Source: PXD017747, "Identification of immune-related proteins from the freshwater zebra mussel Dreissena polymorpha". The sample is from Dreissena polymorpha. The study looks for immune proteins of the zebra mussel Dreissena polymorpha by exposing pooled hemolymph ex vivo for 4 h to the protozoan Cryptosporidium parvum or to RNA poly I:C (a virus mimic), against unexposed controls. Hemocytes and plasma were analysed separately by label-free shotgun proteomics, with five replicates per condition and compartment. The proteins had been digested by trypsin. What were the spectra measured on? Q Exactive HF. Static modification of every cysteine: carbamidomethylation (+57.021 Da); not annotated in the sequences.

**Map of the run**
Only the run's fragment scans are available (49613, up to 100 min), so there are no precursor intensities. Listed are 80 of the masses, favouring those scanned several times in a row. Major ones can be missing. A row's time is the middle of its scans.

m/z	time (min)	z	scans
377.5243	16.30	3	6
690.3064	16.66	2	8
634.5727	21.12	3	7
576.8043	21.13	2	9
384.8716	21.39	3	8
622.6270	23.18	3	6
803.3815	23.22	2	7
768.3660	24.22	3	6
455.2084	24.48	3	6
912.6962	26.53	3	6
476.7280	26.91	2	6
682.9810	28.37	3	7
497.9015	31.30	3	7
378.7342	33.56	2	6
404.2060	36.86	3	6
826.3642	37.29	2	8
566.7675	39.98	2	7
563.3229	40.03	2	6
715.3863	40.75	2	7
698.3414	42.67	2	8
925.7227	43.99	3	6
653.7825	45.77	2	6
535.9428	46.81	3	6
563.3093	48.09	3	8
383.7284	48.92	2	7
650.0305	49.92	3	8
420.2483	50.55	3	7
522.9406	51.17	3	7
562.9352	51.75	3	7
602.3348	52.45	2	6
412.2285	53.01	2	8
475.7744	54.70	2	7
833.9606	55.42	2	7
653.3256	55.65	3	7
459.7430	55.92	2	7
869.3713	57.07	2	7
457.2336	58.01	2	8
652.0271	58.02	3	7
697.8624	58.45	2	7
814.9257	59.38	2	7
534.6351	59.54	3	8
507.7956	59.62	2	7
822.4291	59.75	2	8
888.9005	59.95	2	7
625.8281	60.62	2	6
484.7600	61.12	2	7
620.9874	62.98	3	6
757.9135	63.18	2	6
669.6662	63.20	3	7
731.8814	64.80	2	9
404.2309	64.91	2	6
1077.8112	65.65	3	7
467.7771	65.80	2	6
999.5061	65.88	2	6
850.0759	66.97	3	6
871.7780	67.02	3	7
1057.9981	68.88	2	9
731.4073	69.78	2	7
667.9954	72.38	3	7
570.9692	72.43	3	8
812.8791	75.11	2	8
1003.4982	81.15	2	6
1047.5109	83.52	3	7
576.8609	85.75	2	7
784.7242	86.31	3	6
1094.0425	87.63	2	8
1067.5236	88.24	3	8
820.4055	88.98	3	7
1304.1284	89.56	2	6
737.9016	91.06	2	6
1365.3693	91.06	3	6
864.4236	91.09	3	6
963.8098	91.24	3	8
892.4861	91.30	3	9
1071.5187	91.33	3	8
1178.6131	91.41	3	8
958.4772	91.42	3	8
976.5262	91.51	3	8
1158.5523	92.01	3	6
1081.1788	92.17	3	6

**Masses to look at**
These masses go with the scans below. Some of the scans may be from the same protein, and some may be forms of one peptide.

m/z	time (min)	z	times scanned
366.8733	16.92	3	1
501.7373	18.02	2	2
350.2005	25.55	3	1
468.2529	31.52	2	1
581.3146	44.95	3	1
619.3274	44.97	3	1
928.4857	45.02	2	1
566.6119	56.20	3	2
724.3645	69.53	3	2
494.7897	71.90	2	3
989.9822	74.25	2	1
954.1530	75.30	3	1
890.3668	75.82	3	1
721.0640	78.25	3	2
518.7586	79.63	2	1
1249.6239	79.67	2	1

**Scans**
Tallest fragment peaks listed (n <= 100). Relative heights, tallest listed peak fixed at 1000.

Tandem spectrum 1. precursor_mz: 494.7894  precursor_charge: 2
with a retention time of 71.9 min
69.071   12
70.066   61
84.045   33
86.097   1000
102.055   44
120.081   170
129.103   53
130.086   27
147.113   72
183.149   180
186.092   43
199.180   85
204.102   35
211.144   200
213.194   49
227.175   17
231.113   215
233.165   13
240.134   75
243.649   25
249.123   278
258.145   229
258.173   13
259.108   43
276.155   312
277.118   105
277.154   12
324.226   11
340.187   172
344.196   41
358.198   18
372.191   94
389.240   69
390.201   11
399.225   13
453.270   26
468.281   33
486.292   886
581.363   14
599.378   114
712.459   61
Rank 1: EFLIPIEK (very strong, 99%)
From: SHSP domain-containing protein (DPMN_013538, A0A9D4S2L9)
Fragment annotation:
m/z 70.066: Imm-P
m/z 84.045: Imm-E-18
m/z 86.097: Imm-L/I
m/z 102.055: a1
m/z 120.081: Imm-F
m/z 129.103: y1-18
m/z 130.086: y1-17
m/z 147.113: y1
m/z 183.149: internal-IP-28
m/z 199.180: internal-LI-28
m/z 211.144: internal-IP
m/z 227.175: internal-LI
m/z 243.649: y4(2+)
m/z 249.123: a2
m/z 258.145: y2-18
m/z 259.108: b2-18
m/z 276.155: y2
m/z 277.118: b2
m/z 324.226: internal-LIP
m/z 340.187: internal-PIE
m/z 372.191: b3-18
m/z 389.240: y3
m/z 390.201: b3
m/z 453.270: internal-IPIE
m/z 468.281: y4-18
m/z 486.292: y4
m/z 581.363: y5-18
m/z 599.378: y5
m/z 712.459: y6

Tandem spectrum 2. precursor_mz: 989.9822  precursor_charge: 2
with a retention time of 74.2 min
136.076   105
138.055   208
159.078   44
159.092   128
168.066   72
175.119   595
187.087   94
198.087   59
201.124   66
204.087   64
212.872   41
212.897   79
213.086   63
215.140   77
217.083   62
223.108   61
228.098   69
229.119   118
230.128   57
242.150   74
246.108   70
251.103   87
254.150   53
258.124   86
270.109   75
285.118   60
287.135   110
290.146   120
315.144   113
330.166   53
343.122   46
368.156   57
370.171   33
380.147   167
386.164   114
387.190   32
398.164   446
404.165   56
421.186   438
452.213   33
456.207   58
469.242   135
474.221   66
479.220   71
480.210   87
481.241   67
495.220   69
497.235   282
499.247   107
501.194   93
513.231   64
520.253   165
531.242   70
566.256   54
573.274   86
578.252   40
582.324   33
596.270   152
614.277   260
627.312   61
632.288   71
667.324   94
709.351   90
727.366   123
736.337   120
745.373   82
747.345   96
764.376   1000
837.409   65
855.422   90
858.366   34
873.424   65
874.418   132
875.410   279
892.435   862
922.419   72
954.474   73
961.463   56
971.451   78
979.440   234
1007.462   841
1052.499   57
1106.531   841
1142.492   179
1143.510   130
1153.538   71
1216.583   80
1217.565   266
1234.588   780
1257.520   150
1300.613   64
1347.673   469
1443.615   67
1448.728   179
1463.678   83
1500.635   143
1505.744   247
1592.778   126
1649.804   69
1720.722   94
Rank 1: LDTGSGTLQVDQPFVMDR (very strong, 99%)
From: SHSP domain-containing protein (DPMN_013538, A0A9D4S2L9)
Fragment annotation:
m/z 159.078: internal-TG
m/z 175.119: y1
m/z 201.124: a2
m/z 215.140: internal-TL
m/z 217.083: internal-DT
m/z 228.098: internal-TGS-18
m/z 229.119: b2
m/z 242.150: internal-LQ
m/z 246.108: internal-TGS
m/z 290.146: y2
m/z 330.166: b3
m/z 387.190: b4
m/z 421.186: y3
m/z 456.207: b5-18
m/z 474.221: b5
m/z 513.231: b6-18
m/z 520.253: y4
m/z 531.242: b6
m/z 614.277: b7-18
m/z 632.288: b7
m/z 667.324: y5
m/z 727.366: b8-18
m/z 745.373: b8
m/z 747.345: y6-17
m/z 764.376: y6
m/z 855.422: b9-18
m/z 873.424: b9
m/z 874.418: y7-18
m/z 875.410: y7-17
m/z 892.435: y7
m/z 1007.462: y8
m/z 1106.531: y9
m/z 1216.583: y10-18
m/z 1217.565: y10-17
m/z 1234.588: y10
m/z 1347.673: y11
m/z 1448.728: y12
m/z 1505.744: y13
m/z 1592.778: y14
m/z 1649.804: y15
Further peaks fit a co-eluting peptide: AWGYGWDYGWYSSSHR (2+, m/z 989.42): b2 258.124, b3 315.144, y5 573.274, y6 736.337, y7 922.419, y8 979.440, y11 1443.615, y12 1500.635, y14 1720.722

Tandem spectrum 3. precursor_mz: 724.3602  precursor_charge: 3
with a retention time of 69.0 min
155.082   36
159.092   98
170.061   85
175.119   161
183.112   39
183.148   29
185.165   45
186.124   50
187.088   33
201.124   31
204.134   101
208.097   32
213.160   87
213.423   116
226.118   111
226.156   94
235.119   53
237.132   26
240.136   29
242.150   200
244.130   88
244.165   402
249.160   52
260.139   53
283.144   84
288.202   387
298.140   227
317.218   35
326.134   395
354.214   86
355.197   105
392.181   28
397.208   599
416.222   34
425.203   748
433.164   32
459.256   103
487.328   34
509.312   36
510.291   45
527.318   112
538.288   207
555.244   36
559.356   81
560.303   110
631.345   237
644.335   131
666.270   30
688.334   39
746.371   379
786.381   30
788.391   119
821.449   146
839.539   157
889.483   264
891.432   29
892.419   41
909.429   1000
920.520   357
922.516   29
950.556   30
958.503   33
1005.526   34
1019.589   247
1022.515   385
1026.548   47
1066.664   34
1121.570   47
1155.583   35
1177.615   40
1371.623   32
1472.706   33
Rank 1: LQVDSGVTSEEHPELFDIR (moderate, 70%)
From: Phytanoyl-CoA dioxygenase (DPMN_090115, A0A9D4QY18), if the peptide is right
Fragment annotation:
m/z 175.119: y1
m/z 242.150: b2
m/z 288.202: y2
m/z 786.381: y13(2+)
m/z 889.483: y7
m/z 1026.548: y8
m/z 1155.583: y9
m/z 1472.706: y12

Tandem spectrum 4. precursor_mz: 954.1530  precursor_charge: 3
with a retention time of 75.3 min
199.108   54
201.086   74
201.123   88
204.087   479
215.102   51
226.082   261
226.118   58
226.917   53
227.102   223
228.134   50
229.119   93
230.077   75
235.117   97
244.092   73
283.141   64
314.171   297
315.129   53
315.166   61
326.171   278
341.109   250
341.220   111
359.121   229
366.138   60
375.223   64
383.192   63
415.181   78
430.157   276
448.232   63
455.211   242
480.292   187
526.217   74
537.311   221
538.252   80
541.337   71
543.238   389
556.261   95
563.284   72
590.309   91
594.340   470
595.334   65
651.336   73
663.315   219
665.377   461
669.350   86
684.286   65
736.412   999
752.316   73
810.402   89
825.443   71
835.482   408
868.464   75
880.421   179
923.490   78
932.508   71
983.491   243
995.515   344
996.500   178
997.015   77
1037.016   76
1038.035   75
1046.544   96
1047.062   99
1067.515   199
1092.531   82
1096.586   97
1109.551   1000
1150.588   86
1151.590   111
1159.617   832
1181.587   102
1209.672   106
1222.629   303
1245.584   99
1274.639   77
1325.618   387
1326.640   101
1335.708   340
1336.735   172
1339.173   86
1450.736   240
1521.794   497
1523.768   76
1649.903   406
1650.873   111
Rank 1: LAENDPEVETIKADLINCVAAGGPHVK (very strong, 99%)
From: Tubulin polymerization-promoting protein family member 3 (DPMN_035444, A0A9D4MAK8)
Fragment annotation:
m/z 199.108: internal-PE-28
m/z 201.086: internal-AE
m/z 201.123: internal-EV-28
m/z 226.082: internal-EN-18
m/z 227.102: internal-PE
m/z 228.134: internal-IN
m/z 229.119: internal-EV
m/z 230.077: internal-ND
m/z 235.117: internal-PH
m/z 244.092: internal-EN
m/z 283.141: internal-AGGP
m/z 314.171: b3
m/z 315.129: internal-AEN
m/z 315.166: internal-KAD
m/z 326.171: internal-PEV
m/z 341.109: internal-END-18
m/z 341.220: internal-LIN
m/z 359.121: internal-END
m/z 430.157: internal-AEND
m/z 455.211: internal-PEVE
m/z 480.292: y4
m/z 526.217: b5-17
m/z 537.311: y5
m/z 543.238: b5
m/z 556.261: internal-PEVET
m/z 594.340: y6
m/z 665.377: y7
m/z 736.412: y8
m/z 752.316: b7-17
m/z 825.443: y16(2+)
m/z 835.482: y9
m/z 923.490: y18-18(2+)
m/z 932.508: y18(2+)
m/z 995.515: y10
m/z 997.015: y19(2+)
m/z 1038.035: y20-17(2+)
m/z 1046.544: y20(2+)
m/z 1092.531: y11-17
m/z 1109.551: y11
m/z 1150.588: y22-18(2+)
m/z 1159.617: y22(2+)
m/z 1222.629: y12
m/z 1335.708: y13
m/z 1450.736: y14
m/z 1521.794: y15
m/z 1649.903: y16

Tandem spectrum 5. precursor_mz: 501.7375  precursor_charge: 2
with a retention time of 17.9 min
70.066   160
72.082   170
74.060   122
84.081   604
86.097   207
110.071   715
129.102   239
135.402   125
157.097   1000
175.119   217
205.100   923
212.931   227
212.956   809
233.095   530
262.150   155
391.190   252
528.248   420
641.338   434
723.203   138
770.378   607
Rank 1: TMELHESR (very strong, 99%)
From: SHSP domain-containing protein (DPMN_013538, A0A9D4S2L9)
Fragment annotation:
m/z 74.060: a1
m/z 86.097: Imm-L/I
m/z 110.071: Imm-H
m/z 175.119: y1
m/z 205.100: a2
m/z 233.095: b2
m/z 262.150: y2
m/z 391.190: y3
m/z 528.248: y4
m/z 641.338: y5
m/z 770.378: y6

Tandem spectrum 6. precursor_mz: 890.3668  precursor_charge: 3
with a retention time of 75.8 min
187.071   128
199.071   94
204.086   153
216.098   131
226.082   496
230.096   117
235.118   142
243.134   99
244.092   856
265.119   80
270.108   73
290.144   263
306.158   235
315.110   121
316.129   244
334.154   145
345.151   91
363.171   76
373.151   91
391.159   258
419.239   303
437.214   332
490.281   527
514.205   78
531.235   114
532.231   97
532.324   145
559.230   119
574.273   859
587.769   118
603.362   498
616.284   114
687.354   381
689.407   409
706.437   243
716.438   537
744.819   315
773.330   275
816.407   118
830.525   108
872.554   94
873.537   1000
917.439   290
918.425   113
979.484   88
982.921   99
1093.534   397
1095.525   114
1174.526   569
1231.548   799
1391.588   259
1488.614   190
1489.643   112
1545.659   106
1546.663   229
Rank 1: ENFWEMGETGPCGPCTEIHFDR (very strong, 99%)
From: Alanine--tRNA ligase (DPMN_169393, A0A9D4DV47)
Fragment annotation:
m/z 187.071: internal-GE
m/z 216.098: a2
m/z 226.082: b2-18
m/z 243.134: internal-EI
m/z 244.092: b2
m/z 290.144: y2
m/z 306.158: internal-FW-28
m/z 315.110: internal-GPC
m/z 316.129: internal-WE
m/z 334.154: internal-FW
m/z 363.171: a3
m/z 373.151: b3-18
m/z 391.159: b3
m/z 437.214: y3
m/z 559.230: b4-18
m/z 574.273: y4
m/z 587.769: y9(2+)
m/z 616.284: y10(2+)
m/z 687.354: y5
m/z 744.819: y12(2+)
m/z 773.330: y13(2+)
m/z 816.407: y6
m/z 917.439: y7
m/z 1174.526: y9
m/z 1231.548: y10
m/z 1391.588: y11
m/z 1488.614: y12
m/z 1545.659: y13

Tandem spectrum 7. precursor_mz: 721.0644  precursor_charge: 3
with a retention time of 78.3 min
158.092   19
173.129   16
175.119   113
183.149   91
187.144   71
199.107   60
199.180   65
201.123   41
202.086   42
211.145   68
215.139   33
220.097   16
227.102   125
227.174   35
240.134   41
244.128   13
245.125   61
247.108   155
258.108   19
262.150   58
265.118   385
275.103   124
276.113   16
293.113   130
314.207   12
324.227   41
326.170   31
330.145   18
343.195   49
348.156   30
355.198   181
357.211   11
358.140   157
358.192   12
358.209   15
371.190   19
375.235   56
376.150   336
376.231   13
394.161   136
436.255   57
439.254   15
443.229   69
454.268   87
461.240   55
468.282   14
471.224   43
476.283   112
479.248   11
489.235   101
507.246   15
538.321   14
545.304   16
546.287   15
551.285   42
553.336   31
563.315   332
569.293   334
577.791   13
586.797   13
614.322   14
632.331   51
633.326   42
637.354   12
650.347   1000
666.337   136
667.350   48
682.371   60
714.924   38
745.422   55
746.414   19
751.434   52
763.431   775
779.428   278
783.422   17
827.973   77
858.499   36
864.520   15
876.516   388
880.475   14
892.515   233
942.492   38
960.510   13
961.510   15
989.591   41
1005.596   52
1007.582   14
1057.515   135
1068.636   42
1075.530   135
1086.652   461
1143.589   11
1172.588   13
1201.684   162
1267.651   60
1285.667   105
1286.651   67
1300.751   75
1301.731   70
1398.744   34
Rank 1: EYTLPEKVDPLLLSSTLSR (very strong, 99%)
From: SHSP domain-containing protein (DPMN_013538, A0A9D4S2L9)
Fragment annotation:
m/z 158.092: y1-17
m/z 173.129: internal-LS-28
m/z 175.119: y1
m/z 183.149: internal-LP-28
m/z 187.144: internal-TL-28
m/z 199.107: internal-PE-28
m/z 199.180: internal-LL-28
m/z 201.123: internal-LS
m/z 211.145: internal-LP
m/z 215.139: internal-TL
m/z 227.102: internal-PE
m/z 227.174: internal-LL
m/z 245.125: y2-17
m/z 262.150: y2
m/z 265.118: a2
m/z 275.103: b2-18
m/z 293.113: b2
m/z 314.207: internal-LLS
m/z 324.227: internal-PLL
m/z 326.170: internal-DPL
m/z 343.195: internal-KVD
m/z 355.198: internal-PEK
m/z 357.211: internal-EKV
m/z 358.209: y3-17
m/z 375.235: y3
m/z 376.150: b3-18
m/z 394.161: b3
m/z 439.254: internal-DPLL
m/z 454.268: internal-PEKV
m/z 468.282: internal-LPEK
m/z 476.283: y4
m/z 479.248: a4
m/z 489.235: b4-18
m/z 507.246: b4
m/z 545.304: y5-18
m/z 546.287: y5-17
m/z 563.315: y5
m/z 569.293: internal-PEKVD
m/z 577.791: b10-18(2+)
m/z 586.797: b10(2+)
m/z 632.331: y6-18
m/z 633.326: y6-17
m/z 650.347: y6
m/z 714.924: y13(2+)
m/z 745.422: y7-18
m/z 763.431: y7
m/z 827.973: y15(2+)
m/z 858.499: y8-18
m/z 876.516: y8
m/z 942.492: b8-18
m/z 960.510: b8
m/z 961.510: b8 M+1
m/z 989.591: y9
m/z 1057.515: b9-18
m/z 1068.636: y10-18
m/z 1075.530: b9
m/z 1086.652: y10
m/z 1172.588: b10
m/z 1201.684: y11
m/z 1267.651: b11-18
m/z 1285.667: b11
m/z 1300.751: y12
m/z 1398.744: b12

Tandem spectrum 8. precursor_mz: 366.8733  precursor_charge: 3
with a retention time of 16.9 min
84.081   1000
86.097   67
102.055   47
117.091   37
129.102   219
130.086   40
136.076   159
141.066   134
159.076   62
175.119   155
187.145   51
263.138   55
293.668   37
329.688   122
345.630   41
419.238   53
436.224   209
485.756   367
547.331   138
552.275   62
Rank 1: KVYREFTR (very strong, 99%)
From: SHSP domain-containing protein (DPMN_013538, A0A9D4S2L9)
Fragment annotation:
m/z 84.081: Imm-K-17
m/z 102.055: Imm-E
m/z 136.076: Imm-Y
m/z 175.119: y1
m/z 329.688: b5-18(2+)
m/z 419.238: internal-VYR
m/z 436.224: y6(2+)
m/z 485.756: y7(2+)
m/z 547.331: b4
m/z 552.275: y4

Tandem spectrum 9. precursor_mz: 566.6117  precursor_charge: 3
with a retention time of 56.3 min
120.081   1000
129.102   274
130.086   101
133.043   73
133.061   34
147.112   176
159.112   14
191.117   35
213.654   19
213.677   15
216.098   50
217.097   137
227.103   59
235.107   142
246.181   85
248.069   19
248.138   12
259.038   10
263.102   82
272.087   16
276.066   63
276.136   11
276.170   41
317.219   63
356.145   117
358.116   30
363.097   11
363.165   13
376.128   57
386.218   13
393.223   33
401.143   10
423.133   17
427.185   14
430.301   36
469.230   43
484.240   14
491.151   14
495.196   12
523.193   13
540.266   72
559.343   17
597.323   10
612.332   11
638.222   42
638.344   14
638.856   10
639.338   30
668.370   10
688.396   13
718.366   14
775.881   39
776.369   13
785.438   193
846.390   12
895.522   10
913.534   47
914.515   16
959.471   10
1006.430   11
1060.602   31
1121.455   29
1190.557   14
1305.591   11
Rank 1: FDCSQFKPEEIAVK (very strong, 99%)
From: SHSP domain-containing protein (DPMN_013538, A0A9D4S2L9)
Fragment annotation:
m/z 120.081: Imm-F
m/z 129.102: y1-18
m/z 130.086: y1-17
m/z 133.043: Imm-C(cam)
m/z 147.112: y1
m/z 159.112: y3(2+)
m/z 216.098: internal-SQ
m/z 227.103: internal-PE
m/z 235.107: a2
m/z 246.181: y2
m/z 248.069: internal-CS
m/z 248.138: internal-QF-28
m/z 263.102: b2
m/z 276.066: internal-DC
m/z 276.136: internal-QF
m/z 276.170: internal-FK
m/z 317.219: y3
m/z 356.145: internal-PEE
m/z 358.116: internal-CSQ-18
m/z 363.097: internal-DCS
m/z 363.165: internal-SQF
m/z 376.128: internal-CSQ
m/z 393.223: y7(2+)
m/z 423.133: b3
m/z 430.301: y4
m/z 469.230: internal-PEEI
m/z 484.240: internal-KPEE
m/z 491.151: internal-DCSQ
m/z 523.193: internal-CSQF
m/z 540.266: internal-PEEIA
m/z 559.343: y5
m/z 638.222: b5
m/z 638.344: y11(2+)
m/z 639.338: internal-PEEIAV
m/z 718.366: y12(2+)
m/z 775.881: y13(2+)
m/z 785.438: y7
m/z 895.522: y8-18
m/z 913.534: y8
m/z 1060.602: y9

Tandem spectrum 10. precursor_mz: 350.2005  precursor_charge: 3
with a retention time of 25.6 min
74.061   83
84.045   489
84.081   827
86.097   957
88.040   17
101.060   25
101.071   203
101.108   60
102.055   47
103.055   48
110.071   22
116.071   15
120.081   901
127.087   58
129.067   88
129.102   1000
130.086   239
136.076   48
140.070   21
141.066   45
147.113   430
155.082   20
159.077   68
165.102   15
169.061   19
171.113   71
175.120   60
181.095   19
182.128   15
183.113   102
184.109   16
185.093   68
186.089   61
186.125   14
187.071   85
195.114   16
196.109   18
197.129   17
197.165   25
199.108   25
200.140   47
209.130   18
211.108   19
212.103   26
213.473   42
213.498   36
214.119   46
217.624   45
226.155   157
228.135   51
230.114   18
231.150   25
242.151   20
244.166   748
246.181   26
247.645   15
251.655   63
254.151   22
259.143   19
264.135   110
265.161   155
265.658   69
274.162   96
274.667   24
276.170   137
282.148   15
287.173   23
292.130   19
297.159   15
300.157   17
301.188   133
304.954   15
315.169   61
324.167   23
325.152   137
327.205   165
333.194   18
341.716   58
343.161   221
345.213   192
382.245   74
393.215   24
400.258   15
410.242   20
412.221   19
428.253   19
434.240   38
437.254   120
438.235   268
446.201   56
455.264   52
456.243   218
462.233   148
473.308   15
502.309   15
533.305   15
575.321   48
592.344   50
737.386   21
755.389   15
Rank 1: KPYLPGM[Oxidation]VK (moderate, 70%)
From: Uncharacterized protein (DPMN_152125, A0A9D4FL83), if the peptide is right
Fragment annotation:
m/z 74.061: y1(2+)
m/z 84.081: Imm-K-17
m/z 86.097: Imm-L/I
m/z 101.108: a1
m/z 129.102: y1-18
m/z 130.086: y1-17
m/z 136.076: Imm-Y
m/z 147.113: y1
m/z 195.114: b3(2+)
m/z 209.130: b2-17
m/z 226.155: b2
m/z 246.181: y2
m/z 251.655: b4(2+)
m/z 393.215: y3
m/z 412.221: y7(2+)
m/z 502.309: b4

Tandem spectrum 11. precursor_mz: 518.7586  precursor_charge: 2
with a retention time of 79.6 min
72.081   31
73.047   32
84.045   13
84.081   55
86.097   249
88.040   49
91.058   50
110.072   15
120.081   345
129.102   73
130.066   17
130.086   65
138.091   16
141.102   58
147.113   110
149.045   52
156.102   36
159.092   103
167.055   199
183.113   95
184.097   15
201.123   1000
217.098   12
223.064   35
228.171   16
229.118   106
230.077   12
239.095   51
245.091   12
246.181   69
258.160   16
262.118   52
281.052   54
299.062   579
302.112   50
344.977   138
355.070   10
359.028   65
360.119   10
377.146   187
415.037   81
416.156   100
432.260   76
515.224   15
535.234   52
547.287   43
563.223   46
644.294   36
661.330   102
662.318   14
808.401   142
Rank 1: DLFNDWVK (very strong, 99%)
From: SHSP domain-containing protein (DPMN_013538, A0A9D4S2L9)
Fragment annotation:
m/z 72.081: Imm-V
m/z 84.081: Imm-K-17
m/z 86.097: Imm-L/I
m/z 88.040: a1
m/z 120.081: Imm-F
m/z 129.102: y1-18
m/z 130.086: y1-17
m/z 147.113: y1
m/z 159.092: Imm-W
m/z 201.123: a2
m/z 228.171: y2-18
m/z 229.118: b2
m/z 230.077: internal-ND
m/z 246.181: y2
m/z 262.118: internal-FN
m/z 302.112: internal-DW
m/z 377.146: internal-FND
m/z 416.156: internal-NDW
m/z 432.260: y3
m/z 515.224: internal-NDWV
m/z 547.287: y4
m/z 563.223: internal-FNDW
m/z 661.330: y5
m/z 808.401: y6

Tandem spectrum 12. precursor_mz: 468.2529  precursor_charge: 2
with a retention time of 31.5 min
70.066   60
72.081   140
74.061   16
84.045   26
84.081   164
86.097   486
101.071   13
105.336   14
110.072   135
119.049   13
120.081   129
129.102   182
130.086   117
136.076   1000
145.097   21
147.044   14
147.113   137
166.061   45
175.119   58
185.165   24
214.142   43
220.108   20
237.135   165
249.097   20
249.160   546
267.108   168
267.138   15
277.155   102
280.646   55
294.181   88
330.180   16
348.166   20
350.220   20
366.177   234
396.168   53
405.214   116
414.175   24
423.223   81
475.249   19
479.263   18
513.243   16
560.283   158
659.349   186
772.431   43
Rank 1: YIVHEFK (very strong, 99%)
From: Alanine--tRNA ligase (DPMN_169393, A0A9D4DV47)
Fragment annotation:
m/z 72.081: Imm-V
m/z 84.045: Imm-E-18
m/z 84.081: Imm-K-17
m/z 86.097: Imm-L/I
m/z 110.072: Imm-H
m/z 120.081: Imm-F
m/z 129.102: y1-18
m/z 130.086: y1-17
m/z 136.076: Imm-Y
m/z 147.113: y1
m/z 237.135: internal-VH
m/z 249.097: internal-HE-18
m/z 249.160: a2
m/z 267.108: internal-HE
m/z 277.155: b2
m/z 280.646: y4(2+)
m/z 294.181: y2
m/z 330.180: y5(2+)
m/z 348.166: internal-VHE-18
m/z 350.220: internal-IVH
m/z 366.177: internal-VHE
m/z 396.168: internal-HEF-18
m/z 405.214: y3-18
m/z 414.175: internal-HEF
m/z 423.223: y3
m/z 479.263: internal-IVHE
m/z 513.243: internal-VHEF
m/z 560.283: y4
m/z 659.349: y5
m/z 772.431: y6

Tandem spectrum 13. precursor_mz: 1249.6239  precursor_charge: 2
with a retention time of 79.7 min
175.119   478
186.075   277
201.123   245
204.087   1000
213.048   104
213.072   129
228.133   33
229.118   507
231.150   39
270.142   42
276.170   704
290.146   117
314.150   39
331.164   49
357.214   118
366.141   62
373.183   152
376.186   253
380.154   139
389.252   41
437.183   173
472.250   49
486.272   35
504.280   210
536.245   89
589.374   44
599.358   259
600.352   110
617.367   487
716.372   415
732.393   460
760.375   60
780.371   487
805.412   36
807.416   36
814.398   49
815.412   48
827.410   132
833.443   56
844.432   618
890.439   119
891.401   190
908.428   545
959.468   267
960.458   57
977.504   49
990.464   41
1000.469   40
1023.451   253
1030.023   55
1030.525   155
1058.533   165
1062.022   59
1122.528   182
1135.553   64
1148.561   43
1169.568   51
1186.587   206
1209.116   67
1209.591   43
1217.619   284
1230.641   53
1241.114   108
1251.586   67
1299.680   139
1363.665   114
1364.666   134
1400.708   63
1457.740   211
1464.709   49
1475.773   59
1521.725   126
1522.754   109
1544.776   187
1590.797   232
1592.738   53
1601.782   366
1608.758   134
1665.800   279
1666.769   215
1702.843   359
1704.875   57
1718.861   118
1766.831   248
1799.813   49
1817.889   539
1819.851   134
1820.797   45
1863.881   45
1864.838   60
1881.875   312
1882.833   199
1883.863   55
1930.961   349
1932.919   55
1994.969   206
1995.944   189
Rank 1: DLFKLDTGSGTLQVDQPFVM[Oxidation]DR (strong, 90%)
From: SHSP domain-containing protein (DPMN_013538, A0A9D4S2L9)
Fragment annotation:
m/z 175.119: y1
m/z 201.123: a2
m/z 228.133: internal-QV
m/z 229.118: b2
m/z 276.170: internal-FK
m/z 290.146: y2
m/z 357.214: internal-KLD
m/z 373.183: y3-64
m/z 376.186: b3
m/z 389.252: internal-LFK
m/z 437.183: y3
m/z 472.250: y4-64
m/z 486.272: b4-18
m/z 504.280: b4
m/z 536.245: y4
m/z 589.374: a5
m/z 599.358: b5-18
m/z 617.367: b5
m/z 716.372: y6-64
m/z 732.393: b6
m/z 780.371: y6
m/z 833.443: b7
m/z 844.432: y7-64
m/z 891.401: y7-17
m/z 908.428: y7
m/z 959.468: b9-18
m/z 960.458: b9-17
m/z 977.504: b9
m/z 1023.451: y8
m/z 1030.023: y19-64(2+)
m/z 1062.022: y19(2+)
m/z 1122.528: y9
m/z 1135.553: b11
m/z 1186.587: y10-64
m/z 1217.619: prec-64(2+)
m/z 1230.641: b12-18
m/z 1241.114: prec-17(2+)
m/z 1363.665: y11
m/z 1364.666: y11 M+1
m/z 1400.708: y12-64
m/z 1457.740: b14-18
m/z 1464.709: y12
m/z 1475.773: b14
m/z 1521.725: y13
m/z 1544.776: y14-64
m/z 1590.797: b15
m/z 1601.782: y15-64
m/z 1608.758: y14
m/z 1665.800: y15
m/z 1702.843: y16-64
m/z 1718.861: b16
m/z 1766.831: y16
m/z 1863.881: y17-18
m/z 1864.838: y17-17
m/z 1881.875: y17
m/z 1994.969: y18

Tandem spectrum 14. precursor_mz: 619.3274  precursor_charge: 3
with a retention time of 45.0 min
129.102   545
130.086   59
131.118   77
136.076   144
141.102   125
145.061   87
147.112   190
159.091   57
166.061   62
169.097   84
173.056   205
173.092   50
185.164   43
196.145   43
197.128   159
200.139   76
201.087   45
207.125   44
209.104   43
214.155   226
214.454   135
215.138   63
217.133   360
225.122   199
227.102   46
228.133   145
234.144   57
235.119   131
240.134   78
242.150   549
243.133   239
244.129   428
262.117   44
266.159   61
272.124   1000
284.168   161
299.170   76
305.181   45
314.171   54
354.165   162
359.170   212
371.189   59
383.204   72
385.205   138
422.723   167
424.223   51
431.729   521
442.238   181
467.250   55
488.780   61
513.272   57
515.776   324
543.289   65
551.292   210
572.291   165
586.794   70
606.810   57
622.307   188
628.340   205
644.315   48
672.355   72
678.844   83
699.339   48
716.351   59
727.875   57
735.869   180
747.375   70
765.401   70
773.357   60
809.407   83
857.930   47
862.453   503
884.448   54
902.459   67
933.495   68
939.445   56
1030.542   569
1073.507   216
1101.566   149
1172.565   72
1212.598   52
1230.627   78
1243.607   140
Rank 1: DGVLQIEAPAPHSVSAHK (very strong, 99%)
From: SHSP domain-containing protein (DPMN_013538, A0A9D4S2L9)
Fragment annotation:
m/z 129.102: y1-18
m/z 130.086: y1-17
m/z 141.102: internal-AP-28
m/z 145.061: a2
m/z 147.112: y1
m/z 169.097: internal-AP
m/z 173.056: b2
m/z 173.092: internal-EA-28
m/z 201.087: internal-EA
m/z 207.125: internal-PH-28
m/z 209.104: internal-AH
m/z 214.155: internal-LQ-28
m/z 215.138: internal-IE-28
m/z 225.122: internal-IE-18
m/z 235.119: internal-PH
m/z 240.134: internal-APA
m/z 242.150: internal-LQ
m/z 243.133: internal-IE
m/z 244.129: a3
m/z 266.159: y2-18
m/z 272.124: b3
m/z 284.168: y2
m/z 314.171: internal-IEA
m/z 371.189: internal-QIE
m/z 383.204: y7(2+)
m/z 385.205: b4
m/z 422.723: y8-18(2+)
m/z 424.223: y4-18
m/z 431.729: y8(2+)
m/z 442.238: y4
m/z 467.250: y9(2+)
m/z 513.272: b5
m/z 515.776: y10(2+)
m/z 551.292: y11(2+)
m/z 606.810: y12-18(2+)
m/z 628.340: y6
m/z 672.355: y13(2+)
m/z 727.875: y14-17(2+)
m/z 765.401: y7
m/z 809.407: b8-17
m/z 862.453: y8
m/z 933.495: y9
m/z 1030.542: y10
m/z 1101.566: y11
m/z 1212.598: y12-18
m/z 1230.627: y12
Further peaks fit a co-eluting peptide: GSPFNIAVGDKEMAHASK (3+, m/z 620.31): y2 234.144, y3 305.181, y6 644.315, y7 773.357, y10 1073.507, y11 1172.565, y12 1243.607

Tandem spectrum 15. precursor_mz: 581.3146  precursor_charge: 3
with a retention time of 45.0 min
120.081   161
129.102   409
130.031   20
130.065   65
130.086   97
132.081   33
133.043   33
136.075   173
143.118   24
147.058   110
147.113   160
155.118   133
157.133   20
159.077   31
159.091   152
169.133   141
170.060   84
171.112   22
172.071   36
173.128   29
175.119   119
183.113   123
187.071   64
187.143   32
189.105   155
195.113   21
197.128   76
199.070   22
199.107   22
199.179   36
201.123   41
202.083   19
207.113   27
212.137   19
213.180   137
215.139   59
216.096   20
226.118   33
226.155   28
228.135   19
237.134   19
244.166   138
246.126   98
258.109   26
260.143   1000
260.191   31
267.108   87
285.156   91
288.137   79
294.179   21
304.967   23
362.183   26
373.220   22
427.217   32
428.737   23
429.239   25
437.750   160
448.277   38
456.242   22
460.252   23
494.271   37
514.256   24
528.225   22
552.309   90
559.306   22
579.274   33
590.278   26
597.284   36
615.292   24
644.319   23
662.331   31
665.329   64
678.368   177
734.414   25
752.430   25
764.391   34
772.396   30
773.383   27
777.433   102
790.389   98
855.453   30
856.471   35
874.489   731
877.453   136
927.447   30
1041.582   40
Rank 1: no confident match

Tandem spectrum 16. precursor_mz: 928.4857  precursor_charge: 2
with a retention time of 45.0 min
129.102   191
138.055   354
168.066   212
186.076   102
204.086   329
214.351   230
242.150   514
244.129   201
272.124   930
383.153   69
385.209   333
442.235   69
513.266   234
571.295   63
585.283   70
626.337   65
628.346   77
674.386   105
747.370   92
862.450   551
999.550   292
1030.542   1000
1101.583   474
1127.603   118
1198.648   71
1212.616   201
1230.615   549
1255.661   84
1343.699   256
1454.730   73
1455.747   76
The same neutral mass as scan 14, in a different charge state and at about the same time. Recurring here: scan 14's b4, b5, y4, y6, y8, y10, y11 and y12.
Rank 1: DGVLQIEAPAPHSVSAHK (very strong, 99%)
From: SHSP domain-containing protein (DPMN_013538, A0A9D4S2L9)
Fragment annotation:
m/z 129.102: y1-18
m/z 242.150: internal-LQ
m/z 244.129: a3
m/z 272.124: b3
m/z 385.209: b4
m/z 442.235: y4
m/z 513.266: b5
m/z 628.346: y6
m/z 862.450: y8
m/z 1030.542: y10
m/z 1101.583: y11
m/z 1212.616: y12-18
m/z 1230.615: y12
m/z 1343.699: y13
m/z 1454.730: y14-17

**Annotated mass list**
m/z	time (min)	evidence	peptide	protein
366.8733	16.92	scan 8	KVYREFTR	SHSP domain-containing protein (A0A9D4S2L9)
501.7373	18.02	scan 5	TMELHESR	SHSP domain-containing protein (A0A9D4S2L9)
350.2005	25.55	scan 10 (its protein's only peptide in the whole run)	KPYLPGM[Oxidation]VK (uncertain)	Uncharacterized protein (A0A9D4FL83), if the peptide is right (rests on one peptide)
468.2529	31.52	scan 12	YIVHEFK	Alanine--tRNA ligase (A0A9D4DV47)
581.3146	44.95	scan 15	unlabelled	-
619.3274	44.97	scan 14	DGVLQIEAPAPHSVSAHK	SHSP domain-containing protein (A0A9D4S2L9)
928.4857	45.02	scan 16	DGVLQIEAPAPHSVSAHK	SHSP domain-containing protein (A0A9D4S2L9)
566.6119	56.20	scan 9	FDCSQFKPEEIAVK	SHSP domain-containing protein (A0A9D4S2L9)
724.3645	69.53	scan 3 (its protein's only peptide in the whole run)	LQVDSGVTSEEHPELFDIR (uncertain)	Phytanoyl-CoA dioxygenase (A0A9D4QY18), if the peptide is right (rests on one peptide)
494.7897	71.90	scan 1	EFLIPIEK	SHSP domain-containing protein (A0A9D4S2L9)
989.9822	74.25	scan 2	LDTGSGTLQVDQPFVMDR	SHSP domain-containing protein (A0A9D4S2L9)
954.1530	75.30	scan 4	LAENDPEVETIKADLINCVAAGGPHVK	Tubulin polymerization-promoting protein family member 3 (A0A9D4MAK8)
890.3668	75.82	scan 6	ENFWEMGETGPCGPCTEIHFDR	Alanine--tRNA ligase (A0A9D4DV47)
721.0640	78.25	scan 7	EYTLPEKVDPLLLSSTLSR	SHSP domain-containing protein (A0A9D4S2L9)
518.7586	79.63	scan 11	DLFNDWVK	SHSP domain-containing protein (A0A9D4S2L9)
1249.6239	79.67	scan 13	DLFKLDTGSGTLQVDQPFVM[Oxidation]DR	SHSP domain-containing protein (A0A9D4S2L9)

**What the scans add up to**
- Scans 1, 2, 5, 7, 8, 9, 11, 13, 14 and 16: 9 peptides of SHSP domain-containing protein (DPMN_013538, A0A9D4S2L9). These scans cover residues 21-28, 36-43, 56-77, 87-100 and 120-172 of its 176 residues.
- Scans 6 and 12: 2 peptides of Alanine--tRNA ligase (DPMN_169393, A0A9D4DV47). These scans cover residues 13-34 and 698-704 of its 805 residues.